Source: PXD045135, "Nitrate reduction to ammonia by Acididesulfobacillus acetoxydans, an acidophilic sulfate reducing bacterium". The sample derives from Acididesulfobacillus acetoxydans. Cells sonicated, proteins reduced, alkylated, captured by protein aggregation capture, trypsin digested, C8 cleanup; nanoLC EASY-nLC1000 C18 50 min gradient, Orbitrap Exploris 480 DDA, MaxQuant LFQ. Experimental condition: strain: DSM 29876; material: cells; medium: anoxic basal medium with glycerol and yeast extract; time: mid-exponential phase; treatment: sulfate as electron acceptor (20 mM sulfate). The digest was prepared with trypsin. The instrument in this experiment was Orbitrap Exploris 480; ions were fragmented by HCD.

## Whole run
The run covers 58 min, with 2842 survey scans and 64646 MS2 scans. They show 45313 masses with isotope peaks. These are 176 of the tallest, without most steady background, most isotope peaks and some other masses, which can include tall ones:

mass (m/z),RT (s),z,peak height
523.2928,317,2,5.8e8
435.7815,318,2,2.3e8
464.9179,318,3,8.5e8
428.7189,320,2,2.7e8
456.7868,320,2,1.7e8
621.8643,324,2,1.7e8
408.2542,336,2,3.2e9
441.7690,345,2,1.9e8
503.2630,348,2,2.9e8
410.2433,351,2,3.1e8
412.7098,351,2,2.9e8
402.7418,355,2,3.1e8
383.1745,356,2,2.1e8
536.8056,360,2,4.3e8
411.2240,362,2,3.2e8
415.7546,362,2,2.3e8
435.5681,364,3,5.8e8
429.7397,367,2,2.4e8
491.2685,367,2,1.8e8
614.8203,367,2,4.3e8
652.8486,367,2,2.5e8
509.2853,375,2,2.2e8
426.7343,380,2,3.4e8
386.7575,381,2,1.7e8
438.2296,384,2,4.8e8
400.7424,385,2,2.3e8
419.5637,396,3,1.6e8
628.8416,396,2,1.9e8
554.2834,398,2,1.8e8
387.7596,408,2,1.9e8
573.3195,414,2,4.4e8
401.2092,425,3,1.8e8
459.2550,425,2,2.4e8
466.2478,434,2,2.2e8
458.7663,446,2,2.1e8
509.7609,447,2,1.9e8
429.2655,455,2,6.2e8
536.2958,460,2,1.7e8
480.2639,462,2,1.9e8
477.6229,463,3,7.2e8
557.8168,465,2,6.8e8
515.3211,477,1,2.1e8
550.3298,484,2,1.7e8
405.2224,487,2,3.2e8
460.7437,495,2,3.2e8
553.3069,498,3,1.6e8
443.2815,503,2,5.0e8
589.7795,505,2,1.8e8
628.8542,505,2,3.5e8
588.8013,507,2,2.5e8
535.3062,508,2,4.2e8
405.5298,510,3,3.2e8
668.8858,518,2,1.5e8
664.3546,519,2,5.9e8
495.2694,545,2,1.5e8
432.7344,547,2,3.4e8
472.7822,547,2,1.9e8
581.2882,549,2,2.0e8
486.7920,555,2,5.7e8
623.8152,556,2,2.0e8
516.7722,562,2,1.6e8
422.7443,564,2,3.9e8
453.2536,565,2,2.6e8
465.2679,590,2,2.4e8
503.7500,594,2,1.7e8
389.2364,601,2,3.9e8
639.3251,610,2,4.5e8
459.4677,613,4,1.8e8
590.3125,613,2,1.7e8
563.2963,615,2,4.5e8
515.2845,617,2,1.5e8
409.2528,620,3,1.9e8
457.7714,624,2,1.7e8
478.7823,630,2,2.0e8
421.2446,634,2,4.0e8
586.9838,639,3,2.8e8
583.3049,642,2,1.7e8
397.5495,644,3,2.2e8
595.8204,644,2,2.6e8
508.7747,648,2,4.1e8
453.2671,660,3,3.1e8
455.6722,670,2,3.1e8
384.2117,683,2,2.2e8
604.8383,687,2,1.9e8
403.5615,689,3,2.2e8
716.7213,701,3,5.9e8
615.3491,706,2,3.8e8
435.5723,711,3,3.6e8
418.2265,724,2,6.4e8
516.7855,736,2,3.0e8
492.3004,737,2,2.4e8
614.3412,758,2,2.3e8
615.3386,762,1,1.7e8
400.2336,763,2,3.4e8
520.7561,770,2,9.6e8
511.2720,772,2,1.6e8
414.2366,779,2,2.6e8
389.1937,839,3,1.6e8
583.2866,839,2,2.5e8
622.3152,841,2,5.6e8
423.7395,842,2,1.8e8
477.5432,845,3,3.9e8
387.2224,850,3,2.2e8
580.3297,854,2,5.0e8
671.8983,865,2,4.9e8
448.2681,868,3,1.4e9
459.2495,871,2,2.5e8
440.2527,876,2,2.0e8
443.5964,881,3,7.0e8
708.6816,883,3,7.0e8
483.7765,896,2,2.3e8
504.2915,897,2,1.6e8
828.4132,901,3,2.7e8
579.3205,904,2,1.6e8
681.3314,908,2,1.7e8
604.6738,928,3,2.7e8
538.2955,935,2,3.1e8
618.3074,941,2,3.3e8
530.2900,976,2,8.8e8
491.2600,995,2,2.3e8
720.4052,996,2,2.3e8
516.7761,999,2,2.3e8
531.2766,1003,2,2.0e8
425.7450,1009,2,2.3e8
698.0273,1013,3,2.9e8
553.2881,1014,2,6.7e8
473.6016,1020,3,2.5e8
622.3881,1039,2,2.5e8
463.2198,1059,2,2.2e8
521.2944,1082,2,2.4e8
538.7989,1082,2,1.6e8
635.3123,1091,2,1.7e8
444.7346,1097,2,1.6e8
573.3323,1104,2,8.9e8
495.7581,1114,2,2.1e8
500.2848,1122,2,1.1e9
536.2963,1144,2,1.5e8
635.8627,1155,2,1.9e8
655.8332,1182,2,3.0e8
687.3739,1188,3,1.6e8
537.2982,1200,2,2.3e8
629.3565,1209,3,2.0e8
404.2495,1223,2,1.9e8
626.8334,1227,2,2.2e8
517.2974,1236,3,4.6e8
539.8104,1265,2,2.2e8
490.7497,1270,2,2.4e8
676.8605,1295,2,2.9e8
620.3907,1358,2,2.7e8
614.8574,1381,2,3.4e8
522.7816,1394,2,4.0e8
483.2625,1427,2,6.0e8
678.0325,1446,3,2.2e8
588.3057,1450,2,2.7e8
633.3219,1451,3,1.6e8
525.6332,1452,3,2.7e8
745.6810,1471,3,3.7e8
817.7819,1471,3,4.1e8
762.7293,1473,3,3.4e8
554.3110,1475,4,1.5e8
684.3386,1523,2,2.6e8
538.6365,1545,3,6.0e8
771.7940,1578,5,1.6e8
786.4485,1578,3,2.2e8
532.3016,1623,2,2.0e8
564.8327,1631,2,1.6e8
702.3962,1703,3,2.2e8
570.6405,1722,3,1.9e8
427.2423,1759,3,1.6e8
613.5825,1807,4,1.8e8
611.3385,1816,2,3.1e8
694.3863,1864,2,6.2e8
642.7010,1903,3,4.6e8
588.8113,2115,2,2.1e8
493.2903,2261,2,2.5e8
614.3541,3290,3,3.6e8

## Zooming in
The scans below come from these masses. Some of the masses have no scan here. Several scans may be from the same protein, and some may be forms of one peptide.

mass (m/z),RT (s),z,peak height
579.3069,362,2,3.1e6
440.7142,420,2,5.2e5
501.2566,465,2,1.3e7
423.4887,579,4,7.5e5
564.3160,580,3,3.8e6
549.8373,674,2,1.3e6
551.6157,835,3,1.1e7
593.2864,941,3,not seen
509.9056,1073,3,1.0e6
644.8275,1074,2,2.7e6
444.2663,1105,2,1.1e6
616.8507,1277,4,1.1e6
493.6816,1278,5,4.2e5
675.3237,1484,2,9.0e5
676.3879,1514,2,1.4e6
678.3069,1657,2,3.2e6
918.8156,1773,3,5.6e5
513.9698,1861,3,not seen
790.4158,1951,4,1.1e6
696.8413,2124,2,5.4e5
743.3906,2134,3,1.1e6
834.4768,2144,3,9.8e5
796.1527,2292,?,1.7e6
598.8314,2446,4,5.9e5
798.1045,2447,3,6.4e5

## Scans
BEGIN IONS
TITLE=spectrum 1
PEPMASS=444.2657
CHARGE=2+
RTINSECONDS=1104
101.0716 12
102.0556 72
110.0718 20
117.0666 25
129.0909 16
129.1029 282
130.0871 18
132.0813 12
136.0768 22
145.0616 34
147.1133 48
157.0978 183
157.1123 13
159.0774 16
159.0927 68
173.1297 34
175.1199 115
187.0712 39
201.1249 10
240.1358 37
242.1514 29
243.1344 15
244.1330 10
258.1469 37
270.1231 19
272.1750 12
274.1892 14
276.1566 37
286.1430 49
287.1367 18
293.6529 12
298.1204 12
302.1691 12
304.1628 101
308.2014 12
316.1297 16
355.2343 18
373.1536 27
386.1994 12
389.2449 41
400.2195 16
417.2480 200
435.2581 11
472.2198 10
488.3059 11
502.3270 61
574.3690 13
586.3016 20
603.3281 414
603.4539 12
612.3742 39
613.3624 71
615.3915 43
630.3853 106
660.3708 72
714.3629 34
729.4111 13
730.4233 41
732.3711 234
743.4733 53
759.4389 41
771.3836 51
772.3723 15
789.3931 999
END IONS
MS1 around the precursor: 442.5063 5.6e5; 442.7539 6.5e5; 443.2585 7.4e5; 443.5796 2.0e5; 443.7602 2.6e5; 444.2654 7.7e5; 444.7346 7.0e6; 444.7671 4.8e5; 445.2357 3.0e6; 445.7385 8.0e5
Interpreted peaks:
m/z 147.1133: y1 +K
m/z 276.1566: y2 +E
m/z 389.2449: y3 +L
m/z 502.3270: y4 +L
m/z 630.3853: y5 +Q
m/z 743.4733: y6 +I
m/z 145.0616: b2 +GS
m/z 258.1469: b3 +I
m/z 612.3742: b6 +QLL
m/z 129.1029: y1-H2O
m/z 130.0871: y1-NH3
m/z 613.3624: y5-NH3
m/z 240.1358: b3-H2O
m/z 117.0666: a2
m/z 435.2581: p-H2O 2+
m/z 101.0716: Imm-Q
m/z 102.0556: Imm-E
Rank 1: GSIQLLEK
Confidence: 99%
Other candidates: none in contention
Apparently also in the isolation window: VGEWIER, charge 2, m/z 444.73; its peaks: b2 157.0978, y1 175.1199, b3 286.1430, y2 304.1628, y3 417.2480, b4 472.2198, y4 603.3281, y5 732.3711, y6 789.3931

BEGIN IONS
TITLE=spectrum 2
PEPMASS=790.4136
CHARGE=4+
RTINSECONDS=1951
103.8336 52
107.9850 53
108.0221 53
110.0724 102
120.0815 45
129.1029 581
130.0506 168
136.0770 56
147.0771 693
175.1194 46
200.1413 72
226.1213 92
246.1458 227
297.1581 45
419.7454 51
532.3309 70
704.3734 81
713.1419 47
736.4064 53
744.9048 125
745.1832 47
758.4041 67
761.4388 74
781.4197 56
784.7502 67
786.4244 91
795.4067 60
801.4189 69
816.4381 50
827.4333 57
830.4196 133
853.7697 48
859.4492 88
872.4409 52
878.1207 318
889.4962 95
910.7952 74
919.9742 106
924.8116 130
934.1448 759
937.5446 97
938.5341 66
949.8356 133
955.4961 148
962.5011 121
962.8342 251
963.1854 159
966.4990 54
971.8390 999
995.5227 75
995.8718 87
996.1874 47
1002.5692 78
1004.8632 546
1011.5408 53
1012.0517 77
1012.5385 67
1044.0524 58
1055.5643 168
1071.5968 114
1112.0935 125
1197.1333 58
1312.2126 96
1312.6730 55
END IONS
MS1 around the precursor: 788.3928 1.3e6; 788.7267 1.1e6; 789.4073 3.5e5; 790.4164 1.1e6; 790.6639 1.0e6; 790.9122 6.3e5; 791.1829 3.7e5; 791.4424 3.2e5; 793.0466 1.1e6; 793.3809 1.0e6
Interpreted peaks:
m/z 147.0771: y1 +Q
m/z 246.1458: y2 +V
m/z 758.4041: y8
m/z 859.4492: y9 +T
m/z 962.8342: y28 3+
m/z 830.4196: b16 2+
m/z 878.1207: b27 3+
m/z 934.1448: b29 3+ +PA
m/z 971.8390: b30 3+ +L
m/z 1004.8632: b31 3+ +V
m/z 130.0506: y1-NH3
m/z 1011.5408: y11-H2O
m/z 1012.5385: y11-NH3
m/z 226.1213: internal GPA
m/z 120.0815: Imm-F
Rank 1: ASGGIRTREFAEELAAAGADRLGTSSGPALVQ
Confidence: 90%
Other candidates: none in contention

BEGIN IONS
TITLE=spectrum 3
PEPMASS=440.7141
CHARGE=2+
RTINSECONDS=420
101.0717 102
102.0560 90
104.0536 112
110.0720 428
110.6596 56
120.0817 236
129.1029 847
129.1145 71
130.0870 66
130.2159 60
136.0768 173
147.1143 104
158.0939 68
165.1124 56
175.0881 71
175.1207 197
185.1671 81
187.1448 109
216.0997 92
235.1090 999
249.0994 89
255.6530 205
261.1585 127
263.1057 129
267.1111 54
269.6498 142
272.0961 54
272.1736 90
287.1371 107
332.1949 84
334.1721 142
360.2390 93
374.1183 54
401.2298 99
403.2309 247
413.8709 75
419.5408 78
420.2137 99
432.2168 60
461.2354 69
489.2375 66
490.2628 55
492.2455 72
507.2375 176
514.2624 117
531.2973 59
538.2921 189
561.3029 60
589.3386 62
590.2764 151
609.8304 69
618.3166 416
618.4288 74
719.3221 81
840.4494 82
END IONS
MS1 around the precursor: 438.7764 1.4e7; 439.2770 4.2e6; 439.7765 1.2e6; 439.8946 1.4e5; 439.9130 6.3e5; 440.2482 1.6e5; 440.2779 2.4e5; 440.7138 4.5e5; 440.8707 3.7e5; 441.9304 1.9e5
Interpreted peaks:
m/z 147.1143: y1 +K
m/z 261.1585: y2 +N
m/z 332.1949: y3 +A
m/z 403.2309: y4 +A
m/z 531.2973: y5 +Q
m/z 618.3166: y6 +S
m/z 263.1057: b2 +DF
m/z 129.1029: y1-H2O
m/z 130.0870: y1-NH3
m/z 514.2624: y5-NH3
m/z 235.1090: a2
m/z 287.1371: internal SQA
m/z 101.0717: Imm-Q
m/z 120.0817: Imm-F
Rank 1: DFSQAANK
Confidence: 99%
Other candidates: none in contention

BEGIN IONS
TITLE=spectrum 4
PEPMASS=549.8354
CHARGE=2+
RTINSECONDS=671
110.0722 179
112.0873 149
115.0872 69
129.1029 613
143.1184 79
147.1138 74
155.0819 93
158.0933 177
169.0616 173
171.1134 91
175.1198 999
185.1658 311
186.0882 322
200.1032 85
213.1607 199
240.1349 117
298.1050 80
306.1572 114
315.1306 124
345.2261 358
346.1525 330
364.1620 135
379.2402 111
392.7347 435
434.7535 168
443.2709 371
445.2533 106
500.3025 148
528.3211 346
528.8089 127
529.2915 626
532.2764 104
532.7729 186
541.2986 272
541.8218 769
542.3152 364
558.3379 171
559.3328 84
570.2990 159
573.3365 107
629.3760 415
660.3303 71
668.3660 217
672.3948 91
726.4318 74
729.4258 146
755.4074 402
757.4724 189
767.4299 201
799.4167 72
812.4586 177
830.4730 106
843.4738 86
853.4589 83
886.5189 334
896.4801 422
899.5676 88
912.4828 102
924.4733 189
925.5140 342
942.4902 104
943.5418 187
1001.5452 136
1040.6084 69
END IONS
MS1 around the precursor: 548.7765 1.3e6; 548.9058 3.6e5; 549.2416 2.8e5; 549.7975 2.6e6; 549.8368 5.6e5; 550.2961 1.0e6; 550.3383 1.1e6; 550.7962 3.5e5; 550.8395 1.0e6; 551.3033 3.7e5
Interpreted peaks:
m/z 175.1198: y1 +R
m/z 445.2533: y4 +QAA
m/z 558.3379: y5 +L
m/z 629.3760: y6 +A
m/z 757.4724: y7 +K
m/z 379.2402: y7 2+
m/z 886.5189: y8 +E
m/z 500.3025: y9 2+ +L
m/z 213.1607: b2 +VL
m/z 158.0933: y1-NH3
m/z 434.7535: y8-H2O 2+
m/z 185.1658: a2
m/z 112.0873: Imm-R-NH3
Rank 1: VLEKALQAAR
Confidence: 99%
Other candidates: none in contention
Apparently also in the isolation window: AVLRAEDGLR, charge 2, m/z 550.32; its peaks: b2 171.1134, y3 345.2261, y6 660.3303, b7 755.4074, b9 925.5140

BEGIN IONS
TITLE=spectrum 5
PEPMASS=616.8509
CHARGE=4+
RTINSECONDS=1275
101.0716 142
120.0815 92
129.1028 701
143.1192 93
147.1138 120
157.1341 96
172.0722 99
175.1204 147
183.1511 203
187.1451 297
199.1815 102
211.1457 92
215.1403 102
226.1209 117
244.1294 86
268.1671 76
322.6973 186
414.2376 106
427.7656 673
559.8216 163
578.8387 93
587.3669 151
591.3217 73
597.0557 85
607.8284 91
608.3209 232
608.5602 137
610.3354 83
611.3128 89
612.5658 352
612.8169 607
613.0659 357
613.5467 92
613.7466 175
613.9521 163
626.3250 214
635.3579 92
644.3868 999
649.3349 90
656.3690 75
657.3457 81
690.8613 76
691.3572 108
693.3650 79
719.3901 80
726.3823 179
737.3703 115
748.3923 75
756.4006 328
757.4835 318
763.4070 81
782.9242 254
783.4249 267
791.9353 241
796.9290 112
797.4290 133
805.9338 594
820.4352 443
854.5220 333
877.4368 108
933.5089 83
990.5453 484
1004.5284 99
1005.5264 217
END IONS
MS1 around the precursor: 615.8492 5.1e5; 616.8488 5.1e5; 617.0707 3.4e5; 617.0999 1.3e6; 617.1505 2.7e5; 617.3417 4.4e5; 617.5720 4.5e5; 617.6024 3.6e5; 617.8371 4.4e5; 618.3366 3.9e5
Interpreted peaks:
m/z 175.1204: y1 +R
m/z 587.3669: y6
m/z 644.3868: y7 +G
m/z 322.6973: y7 2+
m/z 854.5220: y9 +PL
m/z 427.7656: y9 2+
m/z 215.1403: b2 +TL
m/z 756.4006: b14 2+
m/z 805.9338: b15 2+ +V
m/z 796.9290: b15-H2O 2+
m/z 797.4290: b15-NH3 2+
m/z 187.1451: a2
m/z 172.0722: internal GGG
m/z 268.1671: internal PLG
m/z 101.0716: Imm-Q
Rank 1: TLDQLRDKGQLADGVPLGGGGKLR
Confidence: 90%
Other candidates: none in contention
Apparently also in the isolation window: DKGIGQVVFDR, charge 2, m/z 617.33; its peaks: b2 244.1294, b4 414.2376, y5 635.3579, y7 820.4352, y9 990.5453

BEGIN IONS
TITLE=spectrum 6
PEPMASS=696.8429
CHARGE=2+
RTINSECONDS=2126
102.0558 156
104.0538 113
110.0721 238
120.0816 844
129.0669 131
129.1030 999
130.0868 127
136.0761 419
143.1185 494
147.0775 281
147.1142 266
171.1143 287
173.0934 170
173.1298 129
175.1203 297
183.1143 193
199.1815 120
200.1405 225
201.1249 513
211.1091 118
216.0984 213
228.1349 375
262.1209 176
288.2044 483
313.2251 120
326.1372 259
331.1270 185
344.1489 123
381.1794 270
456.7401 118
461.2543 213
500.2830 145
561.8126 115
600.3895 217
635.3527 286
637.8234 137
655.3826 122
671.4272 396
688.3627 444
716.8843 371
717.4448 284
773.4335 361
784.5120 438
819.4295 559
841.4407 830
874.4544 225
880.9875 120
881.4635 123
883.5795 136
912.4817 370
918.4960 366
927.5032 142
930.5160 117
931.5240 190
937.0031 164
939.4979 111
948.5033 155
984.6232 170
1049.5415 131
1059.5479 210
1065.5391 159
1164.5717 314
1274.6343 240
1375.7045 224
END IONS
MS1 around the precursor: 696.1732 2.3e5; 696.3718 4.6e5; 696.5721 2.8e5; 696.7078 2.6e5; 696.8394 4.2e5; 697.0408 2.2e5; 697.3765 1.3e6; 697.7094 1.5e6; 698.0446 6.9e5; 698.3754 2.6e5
Interpreted peaks:
m/z 147.1142: y1 +K
m/z 461.2543: y4 +GWA
m/z 819.4295: y7 +MNL
m/z 918.4960: y8 +V
m/z 1049.5415: y9 +M
m/z 1164.5717: y10 +D
m/z 344.1489: b3 +EVD
m/z 129.1030: y1-H2O
m/z 130.0868: y1-NH3
m/z 200.1405: y2-H2O
m/z 211.1091: b2-H2O
m/z 326.1372: b3-H2O
m/z 102.0558: a1
m/z 201.1249: a2
m/z 104.0538: Imm-M
Rank 1: EVDMVMNLGWAK
Confidence: 99%
Other candidates: none in contention
Apparently also in the isolation window: TNDVAGDGTTTATVLAQAIIR, charge 3, m/z 696.71; its peaks: y1 175.1203, b2 216.0984, y2 288.2044, b3 331.1270, y5 600.3895, y6 671.4272, y7 784.5120, y8 883.5795

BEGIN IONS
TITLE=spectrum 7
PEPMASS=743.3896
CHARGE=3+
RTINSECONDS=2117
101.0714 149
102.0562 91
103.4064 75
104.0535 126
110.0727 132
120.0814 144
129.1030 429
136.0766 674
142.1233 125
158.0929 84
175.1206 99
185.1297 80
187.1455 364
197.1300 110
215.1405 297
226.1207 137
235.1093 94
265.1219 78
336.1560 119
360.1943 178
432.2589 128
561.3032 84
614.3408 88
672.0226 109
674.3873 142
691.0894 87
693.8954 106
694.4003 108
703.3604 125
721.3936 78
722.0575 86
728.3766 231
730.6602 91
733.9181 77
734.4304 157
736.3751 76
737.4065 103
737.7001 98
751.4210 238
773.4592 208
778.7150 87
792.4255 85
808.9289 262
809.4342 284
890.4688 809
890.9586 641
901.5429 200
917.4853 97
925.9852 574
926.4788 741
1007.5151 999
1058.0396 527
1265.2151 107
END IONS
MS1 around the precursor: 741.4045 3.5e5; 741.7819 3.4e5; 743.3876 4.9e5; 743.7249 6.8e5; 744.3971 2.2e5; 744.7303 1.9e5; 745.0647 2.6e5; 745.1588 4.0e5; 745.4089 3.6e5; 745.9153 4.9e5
Interpreted peaks:
m/z 175.1206: y1 +R
m/z 432.2589: y4 +TVG
m/z 561.3032: y5 +E
m/z 674.3873: y6 +L
m/z 773.4592: y7 +V
m/z 901.5429: y8 +K
m/z 751.4210: y13 2+
m/z 808.9289: y14 2+ +D
m/z 890.4688: y15 2+ +Y
m/z 925.9852: y16 2+ +A
m/z 1007.5151: y17 2+ +Y
m/z 1058.0396: y18 2+ +T
m/z 215.1405: b2 +IT
m/z 158.0929: y1-NH3
m/z 197.1300: b2-H2O
m/z 360.1943: b3-H2O
m/z 187.1455: a2
m/z 235.1093: internal YA
m/z 265.1219: internal TY
m/z 336.1560: internal TYA
m/z 102.0562: Imm-E
m/z 136.0766: Imm-Y
m/z 809.4342: y14 2+ isotope
m/z 926.4788: y16 2+ isotope
Rank 1: ITYAYDDDELKKVLETVGR
Confidence: 99%
Other candidates: none in contention

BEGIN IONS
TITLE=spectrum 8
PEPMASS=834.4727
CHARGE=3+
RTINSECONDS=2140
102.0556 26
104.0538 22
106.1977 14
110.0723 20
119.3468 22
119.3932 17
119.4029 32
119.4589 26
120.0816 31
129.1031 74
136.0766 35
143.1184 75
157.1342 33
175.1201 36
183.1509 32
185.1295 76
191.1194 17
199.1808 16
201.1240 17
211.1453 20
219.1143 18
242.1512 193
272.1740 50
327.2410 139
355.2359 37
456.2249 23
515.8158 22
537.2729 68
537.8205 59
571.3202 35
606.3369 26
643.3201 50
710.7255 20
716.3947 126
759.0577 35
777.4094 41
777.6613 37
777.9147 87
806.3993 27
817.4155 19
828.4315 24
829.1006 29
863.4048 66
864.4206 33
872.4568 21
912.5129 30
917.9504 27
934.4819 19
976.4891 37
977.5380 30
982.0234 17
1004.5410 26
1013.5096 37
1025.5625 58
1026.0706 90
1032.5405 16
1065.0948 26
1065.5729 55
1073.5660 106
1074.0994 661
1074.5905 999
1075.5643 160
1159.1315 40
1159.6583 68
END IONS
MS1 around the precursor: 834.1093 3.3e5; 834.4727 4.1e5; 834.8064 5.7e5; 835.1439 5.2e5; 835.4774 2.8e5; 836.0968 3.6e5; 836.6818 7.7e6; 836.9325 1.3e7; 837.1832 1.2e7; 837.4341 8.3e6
Interpreted peaks:
m/z 175.1201: y1 +R
m/z 643.3201: y5
m/z 863.4048: y7 +GY
m/z 976.4891: y8 +L
m/z 537.2729: y9 2+ +P
m/z 777.9147: y14 2+
m/z 912.5129: y16 2+ +IR
m/z 1025.5625: y18 2+ +PE
m/z 1074.0994: y19 2+ +P
m/z 1159.1315: y21 2+ +GI
m/z 185.1295: b2 +AL
m/z 242.1512: b3 +G
m/z 355.2359: b4 +I
m/z 1065.5729: y19-NH3 2+
m/z 157.1342: a2
m/z 327.2410: a4
m/z 102.0556: Imm-E
m/z 136.0766: Imm-Y
m/z 1026.0706: y18 2+ isotope
Rank 1: ALGIPPEIRVPALTPLGYPNQER
Confidence: 99%
Other candidates: none in contention

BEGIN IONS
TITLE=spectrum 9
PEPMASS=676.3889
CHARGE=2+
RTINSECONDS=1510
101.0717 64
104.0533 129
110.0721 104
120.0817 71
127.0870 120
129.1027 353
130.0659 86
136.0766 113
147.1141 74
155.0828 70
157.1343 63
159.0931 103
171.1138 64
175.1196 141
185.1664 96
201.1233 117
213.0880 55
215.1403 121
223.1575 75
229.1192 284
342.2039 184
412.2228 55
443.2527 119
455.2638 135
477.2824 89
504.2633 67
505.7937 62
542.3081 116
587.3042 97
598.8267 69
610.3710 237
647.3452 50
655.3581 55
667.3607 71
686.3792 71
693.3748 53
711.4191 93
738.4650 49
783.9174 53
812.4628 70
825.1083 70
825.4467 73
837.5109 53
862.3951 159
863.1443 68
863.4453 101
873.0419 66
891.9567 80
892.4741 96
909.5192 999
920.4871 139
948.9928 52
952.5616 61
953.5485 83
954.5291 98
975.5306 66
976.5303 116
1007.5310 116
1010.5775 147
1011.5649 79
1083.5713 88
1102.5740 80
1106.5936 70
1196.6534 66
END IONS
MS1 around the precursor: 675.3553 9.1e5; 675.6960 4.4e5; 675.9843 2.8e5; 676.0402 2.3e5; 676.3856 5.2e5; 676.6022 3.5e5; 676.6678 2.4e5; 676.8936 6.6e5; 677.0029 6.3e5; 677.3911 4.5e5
Interpreted peaks:
m/z 175.1196: y1 +R
m/z 610.3710: y6
m/z 711.4191: y7 +T
m/z 812.4628: y8 +T
m/z 909.5192: y9 +P
m/z 455.2638: y9 2+
m/z 1010.5775: y10 +T
m/z 229.1192: b2 +DL
m/z 342.2039: b3 +L
m/z 443.2527: b4 +T
m/z 201.1233: a2
Rank 1: DLLTPTTPPAGIR
Confidence: 99%
Other candidates: none in contention
Apparently also in the isolation window: GPDDEGYWVSPHVAFGHR, charge 3, m/z 675.98; its peaks: b2 155.0828, y5 587.3042, y6 686.3792, y8 920.4871, y10 1106.5936

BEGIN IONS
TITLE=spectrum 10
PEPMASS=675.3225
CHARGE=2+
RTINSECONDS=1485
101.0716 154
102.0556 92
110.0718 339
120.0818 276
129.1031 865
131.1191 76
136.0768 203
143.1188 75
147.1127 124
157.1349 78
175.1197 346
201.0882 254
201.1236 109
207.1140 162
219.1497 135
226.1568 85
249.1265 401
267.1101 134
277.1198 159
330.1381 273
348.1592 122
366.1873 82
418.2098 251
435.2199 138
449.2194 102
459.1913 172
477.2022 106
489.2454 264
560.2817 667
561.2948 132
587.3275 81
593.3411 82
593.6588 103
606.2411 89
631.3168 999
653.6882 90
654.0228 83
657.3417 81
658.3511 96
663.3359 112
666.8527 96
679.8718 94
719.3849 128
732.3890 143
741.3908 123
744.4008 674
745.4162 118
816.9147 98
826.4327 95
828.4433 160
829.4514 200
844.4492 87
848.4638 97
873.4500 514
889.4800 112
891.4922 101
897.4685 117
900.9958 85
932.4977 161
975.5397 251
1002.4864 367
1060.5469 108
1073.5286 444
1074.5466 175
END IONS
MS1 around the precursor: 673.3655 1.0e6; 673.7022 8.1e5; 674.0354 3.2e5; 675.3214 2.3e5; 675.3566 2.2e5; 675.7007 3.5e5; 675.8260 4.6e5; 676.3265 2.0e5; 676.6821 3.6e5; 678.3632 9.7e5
Interpreted peaks:
m/z 175.1197: y1 +R
m/z 418.2098: y4 +GAD
m/z 489.2454: y5 +A
m/z 560.2817: y6 +A
m/z 631.3168: y7 +A
m/z 744.4008: y8 +L
m/z 873.4500: y9 +E
m/z 1002.4864: y10 +E
m/z 1073.5286: y11 +A
m/z 277.1198: b2 +EF
m/z 348.1592: b3 +A
m/z 477.2022: b4 +E
m/z 606.2411: b5 +E
m/z 459.1913: b4-H2O
m/z 102.0556: a1
m/z 249.1265: a2
m/z 201.0882: internal AE
m/z 120.0818: Imm-F
Rank 1: EFAEELAAAGADR
Confidence: 99%
Other candidates: none in contention

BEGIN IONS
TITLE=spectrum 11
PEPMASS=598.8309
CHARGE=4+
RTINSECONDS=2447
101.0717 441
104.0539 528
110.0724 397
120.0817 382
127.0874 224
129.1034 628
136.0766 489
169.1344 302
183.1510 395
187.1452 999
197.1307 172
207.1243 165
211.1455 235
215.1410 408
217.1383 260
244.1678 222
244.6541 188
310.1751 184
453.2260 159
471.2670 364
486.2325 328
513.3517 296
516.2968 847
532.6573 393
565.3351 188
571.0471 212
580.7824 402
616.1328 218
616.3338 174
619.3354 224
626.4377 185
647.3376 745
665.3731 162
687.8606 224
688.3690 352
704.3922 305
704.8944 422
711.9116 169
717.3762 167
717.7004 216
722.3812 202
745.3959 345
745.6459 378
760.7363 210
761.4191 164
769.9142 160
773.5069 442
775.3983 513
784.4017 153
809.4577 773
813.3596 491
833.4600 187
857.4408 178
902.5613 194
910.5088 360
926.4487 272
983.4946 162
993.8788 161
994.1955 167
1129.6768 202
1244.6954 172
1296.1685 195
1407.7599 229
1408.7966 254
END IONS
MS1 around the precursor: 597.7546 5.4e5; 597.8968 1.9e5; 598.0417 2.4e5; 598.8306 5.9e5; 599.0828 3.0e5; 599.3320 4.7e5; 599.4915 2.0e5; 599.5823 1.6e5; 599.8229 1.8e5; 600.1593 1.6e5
Interpreted peaks:
m/z 244.1678: y2 +PK
m/z 513.3517: y4 +LR
m/z 626.4377: y5 +L
m/z 773.5069: y6 +F
m/z 902.5613: y7 +E
m/z 1129.6768: y9 +NL
m/z 565.3351: y9 2+
m/z 1244.6954: y10 +D
m/z 1407.7599: y11 +Y
m/z 704.3922: y11 2+
m/z 809.4577: y13 2+ +PI
m/z 516.2968: b4
m/z 647.3376: b5 +M
m/z 775.3983: b6 +Q
m/z 129.1034: y1-H2O
m/z 101.0717: Imm-Q
m/z 104.0539: Imm-M
m/z 120.0817: Imm-F
m/z 136.0766: Imm-Y
m/z 704.8944: y11 2+ isotope
Rank 1: VRPYMQPIYDNLEFLLRPK
Confidence: 99%
Other candidates: none in contention

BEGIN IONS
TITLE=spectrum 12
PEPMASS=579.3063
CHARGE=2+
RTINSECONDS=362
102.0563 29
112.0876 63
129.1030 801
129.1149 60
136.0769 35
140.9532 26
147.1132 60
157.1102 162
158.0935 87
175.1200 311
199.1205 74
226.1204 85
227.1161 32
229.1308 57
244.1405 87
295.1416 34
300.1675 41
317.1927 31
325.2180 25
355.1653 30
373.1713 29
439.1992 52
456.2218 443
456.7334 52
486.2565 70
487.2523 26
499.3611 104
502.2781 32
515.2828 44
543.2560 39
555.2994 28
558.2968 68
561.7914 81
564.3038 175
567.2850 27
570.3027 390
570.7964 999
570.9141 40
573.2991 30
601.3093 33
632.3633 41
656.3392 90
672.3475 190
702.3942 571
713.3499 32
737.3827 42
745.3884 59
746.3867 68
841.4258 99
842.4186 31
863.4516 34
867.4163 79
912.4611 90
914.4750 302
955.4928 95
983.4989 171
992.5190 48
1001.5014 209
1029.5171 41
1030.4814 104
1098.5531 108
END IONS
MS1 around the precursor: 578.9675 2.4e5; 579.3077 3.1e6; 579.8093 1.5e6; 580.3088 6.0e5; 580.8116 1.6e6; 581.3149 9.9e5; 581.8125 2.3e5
Interpreted peaks:
m/z 175.1200: y1 +R
m/z 317.1927: y3 +AA
m/z 502.2781: y5 +GQ
m/z 702.3942: y7 +SI
m/z 914.4750: y9 +PD
m/z 1001.5014: y10 +S
m/z 244.1405: b2 +RS
m/z 456.2218: b4 +PD
m/z 543.2560: b5 +S
m/z 656.3392: b6 +I
m/z 841.4258: b8 +GQ
m/z 912.4611: b9 +A
m/z 456.7334: b9 2+
m/z 983.4989: b10 +A
m/z 157.1102: y1-H2O
m/z 158.0935: y1-NH3
m/z 229.1308: y2-NH3
m/z 300.1675: y3-NH3
m/z 227.1161: b2-NH3
m/z 439.1992: b4-NH3
m/z 129.1149: a1
m/z 570.3027: p-H2O 2+
m/z 570.7964: p-NH3 2+
m/z 373.1713: internal DSIG
m/z 112.0876: Imm-R-NH3
Rank 1: RSPDSIGQAAR
Confidence: 99%
Other candidates: none in contention

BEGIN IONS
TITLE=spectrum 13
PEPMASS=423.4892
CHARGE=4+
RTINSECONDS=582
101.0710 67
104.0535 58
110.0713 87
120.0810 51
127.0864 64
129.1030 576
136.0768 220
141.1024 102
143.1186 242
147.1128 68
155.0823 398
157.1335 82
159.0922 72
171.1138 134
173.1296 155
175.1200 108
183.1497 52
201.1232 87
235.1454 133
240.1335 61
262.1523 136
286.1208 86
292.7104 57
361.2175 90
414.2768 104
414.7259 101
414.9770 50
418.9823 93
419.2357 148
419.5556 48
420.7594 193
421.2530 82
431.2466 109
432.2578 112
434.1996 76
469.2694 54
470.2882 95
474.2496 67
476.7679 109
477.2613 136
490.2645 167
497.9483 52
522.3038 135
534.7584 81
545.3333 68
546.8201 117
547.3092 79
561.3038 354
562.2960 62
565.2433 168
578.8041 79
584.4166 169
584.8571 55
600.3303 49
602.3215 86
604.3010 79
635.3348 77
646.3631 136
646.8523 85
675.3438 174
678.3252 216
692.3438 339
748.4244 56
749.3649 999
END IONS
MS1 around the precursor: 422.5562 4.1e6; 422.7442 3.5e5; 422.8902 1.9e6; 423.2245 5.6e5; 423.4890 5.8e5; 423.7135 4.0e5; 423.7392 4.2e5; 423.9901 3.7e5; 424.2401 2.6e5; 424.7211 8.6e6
Interpreted peaks:
m/z 175.1200: y1 +R
m/z 432.2578: y3 +KE
m/z 545.3333: y4 +L
m/z 546.8201: y8 2+
m/z 646.3631: y10 2+ +AQ
m/z 431.2466: y10 3+
m/z 497.9483: y12 3+ +SL
m/z 474.2496: y7-NH3 2+
m/z 602.3215: y9-NH3 2+
m/z 101.0710: a1
m/z 418.9823: p-H2O 4+
m/z 419.2357: p-NH3 4+
m/z 136.0768: Imm-Y
Rank 1: QASLAQKQQYLKER
Confidence: 90%
Other candidates: none in contention

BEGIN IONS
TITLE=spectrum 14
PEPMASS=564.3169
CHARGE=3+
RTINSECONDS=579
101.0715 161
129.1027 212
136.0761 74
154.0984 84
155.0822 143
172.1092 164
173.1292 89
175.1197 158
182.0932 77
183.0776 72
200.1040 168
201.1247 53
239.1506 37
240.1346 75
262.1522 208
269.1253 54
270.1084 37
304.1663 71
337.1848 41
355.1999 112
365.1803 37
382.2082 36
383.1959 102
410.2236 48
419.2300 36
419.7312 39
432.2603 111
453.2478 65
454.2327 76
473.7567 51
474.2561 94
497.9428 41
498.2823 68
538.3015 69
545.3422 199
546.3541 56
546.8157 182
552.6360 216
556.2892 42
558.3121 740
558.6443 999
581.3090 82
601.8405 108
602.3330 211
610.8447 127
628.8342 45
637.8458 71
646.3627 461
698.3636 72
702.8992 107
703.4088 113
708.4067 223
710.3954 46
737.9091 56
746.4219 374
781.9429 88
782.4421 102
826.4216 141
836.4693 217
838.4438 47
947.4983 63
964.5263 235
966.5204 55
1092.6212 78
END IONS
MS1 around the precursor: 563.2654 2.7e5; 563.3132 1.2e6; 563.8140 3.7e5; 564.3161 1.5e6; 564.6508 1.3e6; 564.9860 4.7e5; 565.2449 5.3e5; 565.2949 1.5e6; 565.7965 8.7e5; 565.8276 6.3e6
Same neutral mass as scan 13, at another charge and at about the same time. The peaks in common include scan 13's y1, y3, y4, y8 2+ and y10 2+.
Interpreted peaks:
m/z 175.1197: y1 +R
m/z 304.1663: y2 +E
m/z 432.2603: y3 +K
m/z 545.3422: y4 +L
m/z 708.4067: y5 +Y
m/z 836.4693: y6 +Q
m/z 964.5263: y7 +Q
m/z 1092.6212: y8 +K
m/z 546.8157: y8 2+
m/z 610.8447: y9 2+ +Q
m/z 646.3627: y10 2+ +A
m/z 702.8992: y11 2+ +L
m/z 746.4219: y12 2+ +S
m/z 781.9429: y13 2+ +A
m/z 200.1040: b2 +QA
m/z 410.2236: y6-NH3 2+
m/z 947.4983: y7-NH3
m/z 473.7567: y7-H2O 2+
m/z 474.2561: y7-NH3 2+
m/z 538.3015: y8-NH3 2+
m/z 601.8405: y9-H2O 2+
m/z 602.3330: y9-NH3 2+
m/z 637.8458: y10-NH3 2+
m/z 737.9091: y12-NH3 2+
m/z 182.0932: b2-H2O
m/z 183.0776: b2-NH3
m/z 269.1253: b3-H2O
m/z 270.1084: b3-NH3
m/z 382.2082: b4-H2O
m/z 383.1959: b4-NH3
m/z 453.2478: b5-H2O
m/z 454.2327: b5-NH3
m/z 581.3090: b6-H2O
m/z 838.4438: b8-NH3
m/z 419.2300: b8-H2O 2+
m/z 419.7312: b8-NH3 2+
m/z 101.0715: a1
m/z 172.1092: a2
m/z 558.3121: p-H2O 3+
m/z 558.6443: p-NH3 3+
m/z 173.1292: internal SL-CO
m/z 201.1247: internal SL
m/z 136.0761: Imm-Y
m/z 782.4421: y13 2+ isotope
Rank 1: QASLAQKQQYLKER
Confidence: 99%
Other candidates: none in contention

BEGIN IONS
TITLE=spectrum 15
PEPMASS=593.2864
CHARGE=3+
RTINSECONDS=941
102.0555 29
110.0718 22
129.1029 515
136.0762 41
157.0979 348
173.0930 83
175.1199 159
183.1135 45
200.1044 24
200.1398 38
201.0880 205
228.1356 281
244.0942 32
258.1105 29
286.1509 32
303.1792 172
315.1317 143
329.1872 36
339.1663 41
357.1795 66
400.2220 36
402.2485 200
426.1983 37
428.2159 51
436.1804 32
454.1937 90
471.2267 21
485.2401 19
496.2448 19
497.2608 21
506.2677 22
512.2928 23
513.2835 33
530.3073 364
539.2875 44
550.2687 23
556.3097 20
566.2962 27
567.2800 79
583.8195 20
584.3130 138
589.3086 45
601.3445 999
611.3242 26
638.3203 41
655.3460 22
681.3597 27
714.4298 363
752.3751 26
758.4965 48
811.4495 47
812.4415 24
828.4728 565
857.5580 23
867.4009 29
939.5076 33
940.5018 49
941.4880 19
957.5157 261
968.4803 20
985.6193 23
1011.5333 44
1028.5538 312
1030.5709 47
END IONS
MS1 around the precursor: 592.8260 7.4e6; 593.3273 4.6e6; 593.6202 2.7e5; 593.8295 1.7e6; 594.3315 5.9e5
Interpreted peaks:
m/z 175.1199: y1 +R
m/z 303.1792: y2 +Q
m/z 589.3086: y5 +SQA
m/z 752.3751: y6 +Y
m/z 867.4009: y7 +D
m/z 681.3597: b6
m/z 286.1509: y2-NH3
m/z 550.2687: b5-H2O
m/z 102.0555: Imm-E
m/z 110.0718: Imm-H
m/z 136.0762: Imm-Y
Rank 1: HSETIITEDYSQAQR
Confidence: 90%
Other candidates: none in contention
Apparently also in the isolation window: GVAENLAQVQR, charge 2, m/z 592.83; its peaks: b2 157.0979, b3 228.1356, b4 357.1795, y3 402.2485, y4 530.3073, y5 601.3445, b7 655.3460, y6 714.4298, y7 828.4728, y8 957.5157, y9 1028.5538

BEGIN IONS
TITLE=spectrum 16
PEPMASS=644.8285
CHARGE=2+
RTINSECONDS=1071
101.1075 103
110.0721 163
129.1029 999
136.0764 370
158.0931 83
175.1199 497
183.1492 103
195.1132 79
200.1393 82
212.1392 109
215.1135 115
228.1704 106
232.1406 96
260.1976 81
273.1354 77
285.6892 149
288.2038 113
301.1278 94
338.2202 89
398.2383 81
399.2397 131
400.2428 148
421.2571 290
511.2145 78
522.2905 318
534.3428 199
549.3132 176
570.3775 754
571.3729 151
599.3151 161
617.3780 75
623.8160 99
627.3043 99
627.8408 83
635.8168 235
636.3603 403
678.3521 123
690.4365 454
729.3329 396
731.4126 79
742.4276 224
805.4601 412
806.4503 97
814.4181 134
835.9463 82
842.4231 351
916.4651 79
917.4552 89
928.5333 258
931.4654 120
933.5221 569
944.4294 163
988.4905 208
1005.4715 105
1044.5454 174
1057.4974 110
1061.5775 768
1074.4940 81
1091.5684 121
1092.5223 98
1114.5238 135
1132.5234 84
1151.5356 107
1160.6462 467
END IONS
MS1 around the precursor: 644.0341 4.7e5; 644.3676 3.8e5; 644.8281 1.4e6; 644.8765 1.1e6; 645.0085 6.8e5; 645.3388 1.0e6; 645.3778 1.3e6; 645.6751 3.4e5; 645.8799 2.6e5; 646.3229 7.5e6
Interpreted peaks:
m/z 175.1199: y1 +R
m/z 232.1406: y2 +G
m/z 549.3132: y5 +GFL
m/z 678.3521: y6 +E
m/z 944.4294: b10
m/z 1057.4974: b11 +L
m/z 1114.5238: b12 +G
m/z 158.0931: y1-NH3
m/z 215.1135: y2-NH3
m/z 931.4654: y9-NH3
m/z 635.8168: p-H2O 2+
Rank 1: (-17.03)-QTGAGGREGFLGR
Confidence: 90%
Other candidates: none in contention
Apparently also in the isolation window: KVQQDGVIFVR, charge 2, m/z 644.87; its peaks: b2 228.1704, y3 421.2571, y4 534.3428, b5 599.3151, y7 805.4601, y9 1061.5775, y10 1160.6462

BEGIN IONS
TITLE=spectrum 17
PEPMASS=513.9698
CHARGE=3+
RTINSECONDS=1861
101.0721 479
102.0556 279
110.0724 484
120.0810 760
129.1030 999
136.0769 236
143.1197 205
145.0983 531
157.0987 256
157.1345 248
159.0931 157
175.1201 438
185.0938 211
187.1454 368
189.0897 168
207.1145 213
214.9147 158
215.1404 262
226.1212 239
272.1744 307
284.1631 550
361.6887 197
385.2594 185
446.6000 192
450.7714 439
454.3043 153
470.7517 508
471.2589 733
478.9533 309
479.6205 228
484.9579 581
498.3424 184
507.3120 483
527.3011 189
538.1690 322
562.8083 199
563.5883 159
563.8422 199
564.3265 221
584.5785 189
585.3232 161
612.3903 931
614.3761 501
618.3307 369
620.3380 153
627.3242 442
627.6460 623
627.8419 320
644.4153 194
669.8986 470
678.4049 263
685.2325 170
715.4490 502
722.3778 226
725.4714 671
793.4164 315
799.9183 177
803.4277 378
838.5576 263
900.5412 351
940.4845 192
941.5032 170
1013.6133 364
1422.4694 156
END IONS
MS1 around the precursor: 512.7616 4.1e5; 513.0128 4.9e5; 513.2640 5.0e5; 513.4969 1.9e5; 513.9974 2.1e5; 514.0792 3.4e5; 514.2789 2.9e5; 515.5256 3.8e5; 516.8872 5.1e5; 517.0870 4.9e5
Interpreted peaks:
m/z 175.1201: y1 +R
m/z 644.4153: y5
m/z 715.4490: y6 +A
m/z 900.5412: y8 +GQ
m/z 450.7714: y8 2+
m/z 1013.6133: y9 +L
m/z 507.3120: y9 2+
m/z 563.8422: y10 2+ +L
m/z 614.3761: y11 2+ +T
m/z 678.4049: y12 2+ +Q
m/z 484.9579: y13 3+ +P
m/z 185.0938: b2 +SP
m/z 498.3424: y4-NH3
m/z 669.8986: y12-NH3 2+
m/z 157.0987: a2
m/z 101.0721: Imm-Q
m/z 102.0556: Imm-E
Rank 1: SPQTLLGQAEKLVR
Confidence: 99%
Other candidates: none in contention

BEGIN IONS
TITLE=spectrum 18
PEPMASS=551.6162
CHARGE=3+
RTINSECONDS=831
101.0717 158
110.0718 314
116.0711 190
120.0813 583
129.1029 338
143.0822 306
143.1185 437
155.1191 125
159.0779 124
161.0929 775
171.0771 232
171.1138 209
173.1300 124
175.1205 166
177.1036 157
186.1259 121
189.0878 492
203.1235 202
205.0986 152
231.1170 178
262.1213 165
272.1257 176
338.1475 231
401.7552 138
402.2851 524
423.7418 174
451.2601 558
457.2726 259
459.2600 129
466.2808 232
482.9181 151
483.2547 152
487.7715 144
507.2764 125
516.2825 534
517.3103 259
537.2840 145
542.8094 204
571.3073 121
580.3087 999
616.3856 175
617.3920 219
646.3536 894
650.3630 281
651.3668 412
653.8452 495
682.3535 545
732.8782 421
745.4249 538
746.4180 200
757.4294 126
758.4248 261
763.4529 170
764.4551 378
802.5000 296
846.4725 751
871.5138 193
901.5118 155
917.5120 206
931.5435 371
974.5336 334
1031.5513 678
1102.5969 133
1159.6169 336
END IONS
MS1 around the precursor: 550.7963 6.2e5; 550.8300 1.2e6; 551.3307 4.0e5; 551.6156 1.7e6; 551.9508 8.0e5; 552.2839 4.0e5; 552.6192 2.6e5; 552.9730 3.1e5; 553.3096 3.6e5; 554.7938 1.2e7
Interpreted peaks:
m/z 402.2851: y3 +VRK
m/z 517.3103: y4 +D
m/z 646.3536: y5 +E
m/z 745.4249: y6 +V
m/z 846.4725: y7 +T
m/z 423.7418: y7 2+
m/z 917.5120: y8 +A
m/z 459.2600: y8 2+
m/z 974.5336: y9 +G
m/z 487.7715: y9 2+
m/z 1031.5513: y10 +G
m/z 516.2825: y10 2+
m/z 1102.5969: y11 +A
m/z 1159.6169: y12 +G
m/z 580.3087: y12 2+
m/z 653.8452: y13 2+ +F
m/z 682.3535: y14 2+ +G
m/z 732.8782: y15 2+ +T
m/z 189.0878: b2 +TS
m/z 129.1029: y1-H2O
m/z 507.2764: y10-H2O 2+
m/z 571.3073: y12-H2O 2+
m/z 171.0771: b2-H2O
m/z 272.1257: b3-H2O
m/z 161.0929: a2
m/z 159.0779: internal TG
m/z 177.1036: internal GF-CO
m/z 205.0986: internal GF
m/z 262.1213: internal GFG
m/z 120.0813: Imm-F
Rank 1: TSTGFGAGGATVEDVRK
Confidence: 99%
Other candidates: none in contention
Apparently also in the isolation window: AEHLLQYAR, charge 2, m/z 550.80; its peaks: y1 175.1205, b3 338.1475, y4 537.2840, y5 650.3630, y6 763.4529

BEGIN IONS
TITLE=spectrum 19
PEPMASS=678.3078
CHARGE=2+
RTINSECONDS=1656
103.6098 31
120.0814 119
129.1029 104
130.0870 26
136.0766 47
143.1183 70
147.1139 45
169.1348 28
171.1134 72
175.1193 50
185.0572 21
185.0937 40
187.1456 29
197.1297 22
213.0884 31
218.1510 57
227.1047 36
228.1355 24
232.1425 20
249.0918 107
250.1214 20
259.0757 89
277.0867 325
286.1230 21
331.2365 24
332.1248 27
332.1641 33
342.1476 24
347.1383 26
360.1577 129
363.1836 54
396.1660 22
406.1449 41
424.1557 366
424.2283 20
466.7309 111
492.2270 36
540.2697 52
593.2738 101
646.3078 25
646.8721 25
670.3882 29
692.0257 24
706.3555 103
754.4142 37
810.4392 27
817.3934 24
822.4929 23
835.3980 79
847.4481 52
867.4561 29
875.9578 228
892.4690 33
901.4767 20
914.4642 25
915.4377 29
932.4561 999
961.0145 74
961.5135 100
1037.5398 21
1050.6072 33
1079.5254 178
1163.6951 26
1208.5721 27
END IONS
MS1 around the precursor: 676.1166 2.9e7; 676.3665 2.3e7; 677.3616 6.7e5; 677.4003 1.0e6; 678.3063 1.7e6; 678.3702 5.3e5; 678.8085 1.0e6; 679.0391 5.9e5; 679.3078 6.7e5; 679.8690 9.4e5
Interpreted peaks:
m/z 175.1193: y1 +R
m/z 232.1425: y2 +G
m/z 363.1836: y3 +M
m/z 492.2270: y4 +E
m/z 593.2738: y5 +T
m/z 706.3555: y6 +L
m/z 835.3980: y7 +E
m/z 932.4561: y8 +P
m/z 466.7309: y8 2+
m/z 1079.5254: y9 +F
m/z 540.2697: y9 2+
m/z 1208.5721: y10 +E
m/z 277.0867: b2 +M(+15.99)E
m/z 424.1557: b3 +F
m/z 817.3934: y7-H2O
m/z 915.4377: y8-NH3
m/z 213.0884: b2-CH4SO
m/z 259.0757: b2-H2O
m/z 360.1577: b3-CH4SO
m/z 406.1449: b3-H2O
m/z 249.0918: a2
m/z 396.1660: a3
m/z 646.3078: p-CH4SO 2+
m/z 227.1047: internal PE
m/z 120.0814: Imm-F
Rank 1: M(+15.99)EFPELTEMGR
Confidence: 99%
Other candidates: none in contention

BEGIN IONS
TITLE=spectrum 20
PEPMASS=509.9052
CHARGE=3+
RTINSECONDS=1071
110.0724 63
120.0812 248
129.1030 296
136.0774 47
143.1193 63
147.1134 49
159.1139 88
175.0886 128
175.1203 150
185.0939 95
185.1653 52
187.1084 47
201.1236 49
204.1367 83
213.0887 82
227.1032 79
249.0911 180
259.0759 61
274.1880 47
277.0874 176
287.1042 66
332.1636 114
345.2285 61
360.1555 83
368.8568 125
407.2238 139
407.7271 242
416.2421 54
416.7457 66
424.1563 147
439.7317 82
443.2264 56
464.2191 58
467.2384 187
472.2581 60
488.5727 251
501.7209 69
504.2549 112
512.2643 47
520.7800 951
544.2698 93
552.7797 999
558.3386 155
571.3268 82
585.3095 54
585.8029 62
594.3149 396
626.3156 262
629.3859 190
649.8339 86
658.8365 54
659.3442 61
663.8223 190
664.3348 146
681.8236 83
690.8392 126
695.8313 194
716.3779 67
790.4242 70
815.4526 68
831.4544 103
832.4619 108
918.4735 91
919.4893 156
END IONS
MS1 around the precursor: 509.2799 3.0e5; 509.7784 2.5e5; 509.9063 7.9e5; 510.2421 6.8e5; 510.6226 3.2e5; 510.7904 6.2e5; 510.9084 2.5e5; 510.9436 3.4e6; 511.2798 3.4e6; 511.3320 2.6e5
Against scan 19, this peptide measures about 172.09 Da heavier. Shared peaks include scan 19's b2, b3 and y1. Shifted by that mass, divided by the ion's charge: that scan's y8 2+ to 552.7797 (y9 2+ here), y9 2+ to 626.3156 (y10 2+ here).
Interpreted peaks:
m/z 175.1203: y1 +R
m/z 439.7317: y7 2+
m/z 504.2549: y8 2+ +E
m/z 552.7797: y9 2+ +P
m/z 368.8568: y9 3+
m/z 626.3156: y10 2+ +F
m/z 690.8392: y11 2+ +E
m/z 277.0874: b2 +M(+15.99)E
m/z 424.1563: b3 +F
m/z 472.2581: y8-CH4SO 2+
m/z 520.7800: y9-CH4SO 2+
m/z 544.2698: y9-NH3 2+
m/z 594.3149: y10-CH4SO 2+
m/z 658.8365: y11-CH4SO 2+
m/z 213.0887: b2-CH4SO
m/z 259.0759: b2-H2O
m/z 360.1555: b3-CH4SO
m/z 249.0911: a2
m/z 488.5727: p-CH4SO 3+
m/z 120.0812: Imm-F
m/z 659.3442: y11-CH4SO 2+ isotope
Rank 1: M(+15.99)EFPELTEM(+15.99)GRR
Confidence: 99%
Other candidates: none in contention

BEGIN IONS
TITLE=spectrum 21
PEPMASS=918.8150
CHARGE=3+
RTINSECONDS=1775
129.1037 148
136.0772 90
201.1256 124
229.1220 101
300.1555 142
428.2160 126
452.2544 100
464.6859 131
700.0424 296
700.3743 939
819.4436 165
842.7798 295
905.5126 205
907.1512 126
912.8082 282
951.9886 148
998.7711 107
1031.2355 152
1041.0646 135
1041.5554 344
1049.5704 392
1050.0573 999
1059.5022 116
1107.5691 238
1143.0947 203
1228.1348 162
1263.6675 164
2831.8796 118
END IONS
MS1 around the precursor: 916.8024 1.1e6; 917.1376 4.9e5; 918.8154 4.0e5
Interpreted peaks:
m/z 951.9886: y16 2+
m/z 1050.0573: y18 2+ +PV
m/z 1107.5691: y19 2+ +D
m/z 1143.0947: y20 2+ +A
m/z 1228.1348: y22 2+ +GL
m/z 1263.6675: y23 2+ +A
m/z 842.7798: y23 3+
m/z 229.1220: b2 +EV
m/z 300.1555: b3 +A
m/z 1041.0646: y18-H2O 2+
m/z 1041.5554: y18-NH3 2+
m/z 452.2544: b5-H2O
m/z 201.1256: a2
m/z 912.8082: p-H2O 3+
Rank 1: EVAGLADPVGEGEFWSR(+0.98)PNGLRIQR
Confidence: 30%
Other candidates: EVAGLADPVGEGEFWSRPN(+0.98)GLRIQR, probability 25%; EVAGLADPVGEGEFWSRPNGLR(+0.98)IQR, probability 20%

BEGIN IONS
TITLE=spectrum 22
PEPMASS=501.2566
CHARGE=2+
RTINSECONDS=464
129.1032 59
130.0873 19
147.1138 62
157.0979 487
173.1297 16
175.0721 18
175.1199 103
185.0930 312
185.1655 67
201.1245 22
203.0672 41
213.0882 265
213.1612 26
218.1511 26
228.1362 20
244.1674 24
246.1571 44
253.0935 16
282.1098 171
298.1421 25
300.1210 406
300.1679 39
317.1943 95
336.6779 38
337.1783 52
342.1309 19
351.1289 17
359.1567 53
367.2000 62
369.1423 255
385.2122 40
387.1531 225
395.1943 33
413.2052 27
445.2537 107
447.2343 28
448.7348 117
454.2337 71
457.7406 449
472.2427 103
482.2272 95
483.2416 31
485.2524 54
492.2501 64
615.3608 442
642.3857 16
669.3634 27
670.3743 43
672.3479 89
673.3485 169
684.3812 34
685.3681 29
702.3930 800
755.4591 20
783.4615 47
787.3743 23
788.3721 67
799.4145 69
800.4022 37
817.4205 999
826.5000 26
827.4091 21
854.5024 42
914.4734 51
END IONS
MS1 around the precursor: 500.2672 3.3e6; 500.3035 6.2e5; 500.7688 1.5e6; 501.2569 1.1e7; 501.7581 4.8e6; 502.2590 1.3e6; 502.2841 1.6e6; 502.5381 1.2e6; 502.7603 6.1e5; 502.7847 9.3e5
Against scan 12, the neutral mass is about 156.10 Da lighter. The peaks in common include scan 12's y1, y3, y7 and y9. Shifted by that mass: that scan's b4 to 300.1210 (b3 here), b5 to 387.1531 (b4 here).
Interpreted peaks:
m/z 175.1199: y1 +R
m/z 246.1571: y2 +A
m/z 317.1943: y3 +A
m/z 445.2537: y4 +Q
m/z 615.3608: y6 +IG
m/z 702.3930: y7 +S
m/z 817.4205: y8 +D
m/z 914.4734: y9 +P
m/z 457.7406: y9 2+
m/z 185.0930: b2 +SP
m/z 300.1210: b3 +D
m/z 387.1531: b4 +S
m/z 300.1679: y3-NH3
m/z 485.2524: y5-NH3
m/z 684.3812: y7-H2O
m/z 685.3681: y7-NH3
m/z 799.4145: y8-H2O
m/z 448.7348: y9-H2O 2+
m/z 282.1098: b3-H2O
m/z 369.1423: b4-H2O
m/z 482.2272: b5-H2O
m/z 157.0979: a2
m/z 359.1567: a4
m/z 492.2501: p-H2O 2+
m/z 173.1297: internal SI-CO
m/z 175.0721: internal DS-CO
m/z 201.1245: internal SI
m/z 203.0672: internal DS
m/z 213.0882: internal PD
m/z 413.2052: internal PDSI
Rank 1: SPDSIGQAAR
Confidence: 99%
Other candidates: none in contention

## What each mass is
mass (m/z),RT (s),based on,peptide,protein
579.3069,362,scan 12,RSPDSIGQAAR,PIN domain protein (A0A8S0WWM7)
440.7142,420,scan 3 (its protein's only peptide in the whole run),DFSQAANK,HI0933 protein (A0A8S0X5Y6) (rests on one peptide)
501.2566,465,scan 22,SPDSIGQAAR,PIN domain protein (A0A8S0WWM7)
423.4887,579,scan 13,QASLAQKQQYLKER,Radical SAM domain protein (A0A8S0W1K2)
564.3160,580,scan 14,QASLAQKQQYLKER,Radical SAM domain protein (A0A8S0W1K2)
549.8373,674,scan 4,VLEKALQAAR,gyrB
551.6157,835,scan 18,TSTGFGAGGATVEDVRK,deoC
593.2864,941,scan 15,HSETIITEDYSQAQR,proA
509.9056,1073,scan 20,M(+15.99)EFPELTEM(+15.99)GRR,proA
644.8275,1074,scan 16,(-17.03)-QTGAGGREGFLGR,Sporulation protein YabP (A0A8S0WE71)
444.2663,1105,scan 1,GSIQLLEK,proA
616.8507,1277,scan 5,TLDQLRDKGQLADGVPLGGGGKLR,PIN domain protein (A0A8S0WWM7)
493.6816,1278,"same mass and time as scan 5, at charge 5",TLDQLRDKGQLADGVPLGGGGKLR,PIN domain protein (A0A8S0WWM7)
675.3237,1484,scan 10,EFAEELAAAGADR,deoC
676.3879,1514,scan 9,DLLTPTTPPAGIR,DGC domain (A0A8S0VX32)
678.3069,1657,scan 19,M(+15.99)EFPELTEMGR,proA
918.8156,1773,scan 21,EVAGLADPVGEGEFWSR(+0.98)PNGLRIQR (only a guess),"proA, if the peptide is right"
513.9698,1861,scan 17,SPQTLLGQAEKLVR,Radical SAM domain protein (A0A8S0W1K2)
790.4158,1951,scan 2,ASGGIRTREFAEELAAAGADRLGTSSGPALVQ,deoC
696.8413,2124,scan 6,EVDMVMNLGWAK,deoC
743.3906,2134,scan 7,ITYAYDDDELKKVLETVGR,gyrB
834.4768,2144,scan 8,ALGIPPEIRVPALTPLGYPNQER,Nitroreductase family (A0A8S0W828)
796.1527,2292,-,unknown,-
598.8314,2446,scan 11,VRPYMQPIYDNLEFLLRPK,PIN domain protein (A0A8S0WWM7)
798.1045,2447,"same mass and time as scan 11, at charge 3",VRPYMQPIYDNLEFLLRPK,PIN domain protein (A0A8S0WWM7)

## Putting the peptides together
- Scans 1, 15, 19 and 20: 4 peptides of Gamma-glutamyl phosphate reductase (proA, A0A8S0WG84). These scans cover residues 1-12, 174-181 and 339-353 of its 415 residues. Scan 21 may belong here too.
- Scans 2, 6, 10 and 18: 4 peptides of Deoxyribose-phosphate aldolase (deoC, A0A8S0Y0U5). These scans cover residues 87-98, 154-170 and 183-214 of its 214 residues.
- Scans 4 and 7: 2 peptides of DNA gyrase subunit B (gyrB, A0A8S0WL58). These scans cover residues 412-421 and 583-601 of its 674 residues.
- Scans 5, 11, 12 and 22: 4 peptides of PIN domain protein (DEACI_1044, A0A8S0WWM7). These scans cover residues 42-52, 57-80 and 298-316 of its 444 residues.
- Scans 13, 14 and 17: 2 peptides of Radical SAM domain protein (DEACI_0050, A0A8S0W1K2). These scans cover residues 294-307 and 473-486 of its 618 residues.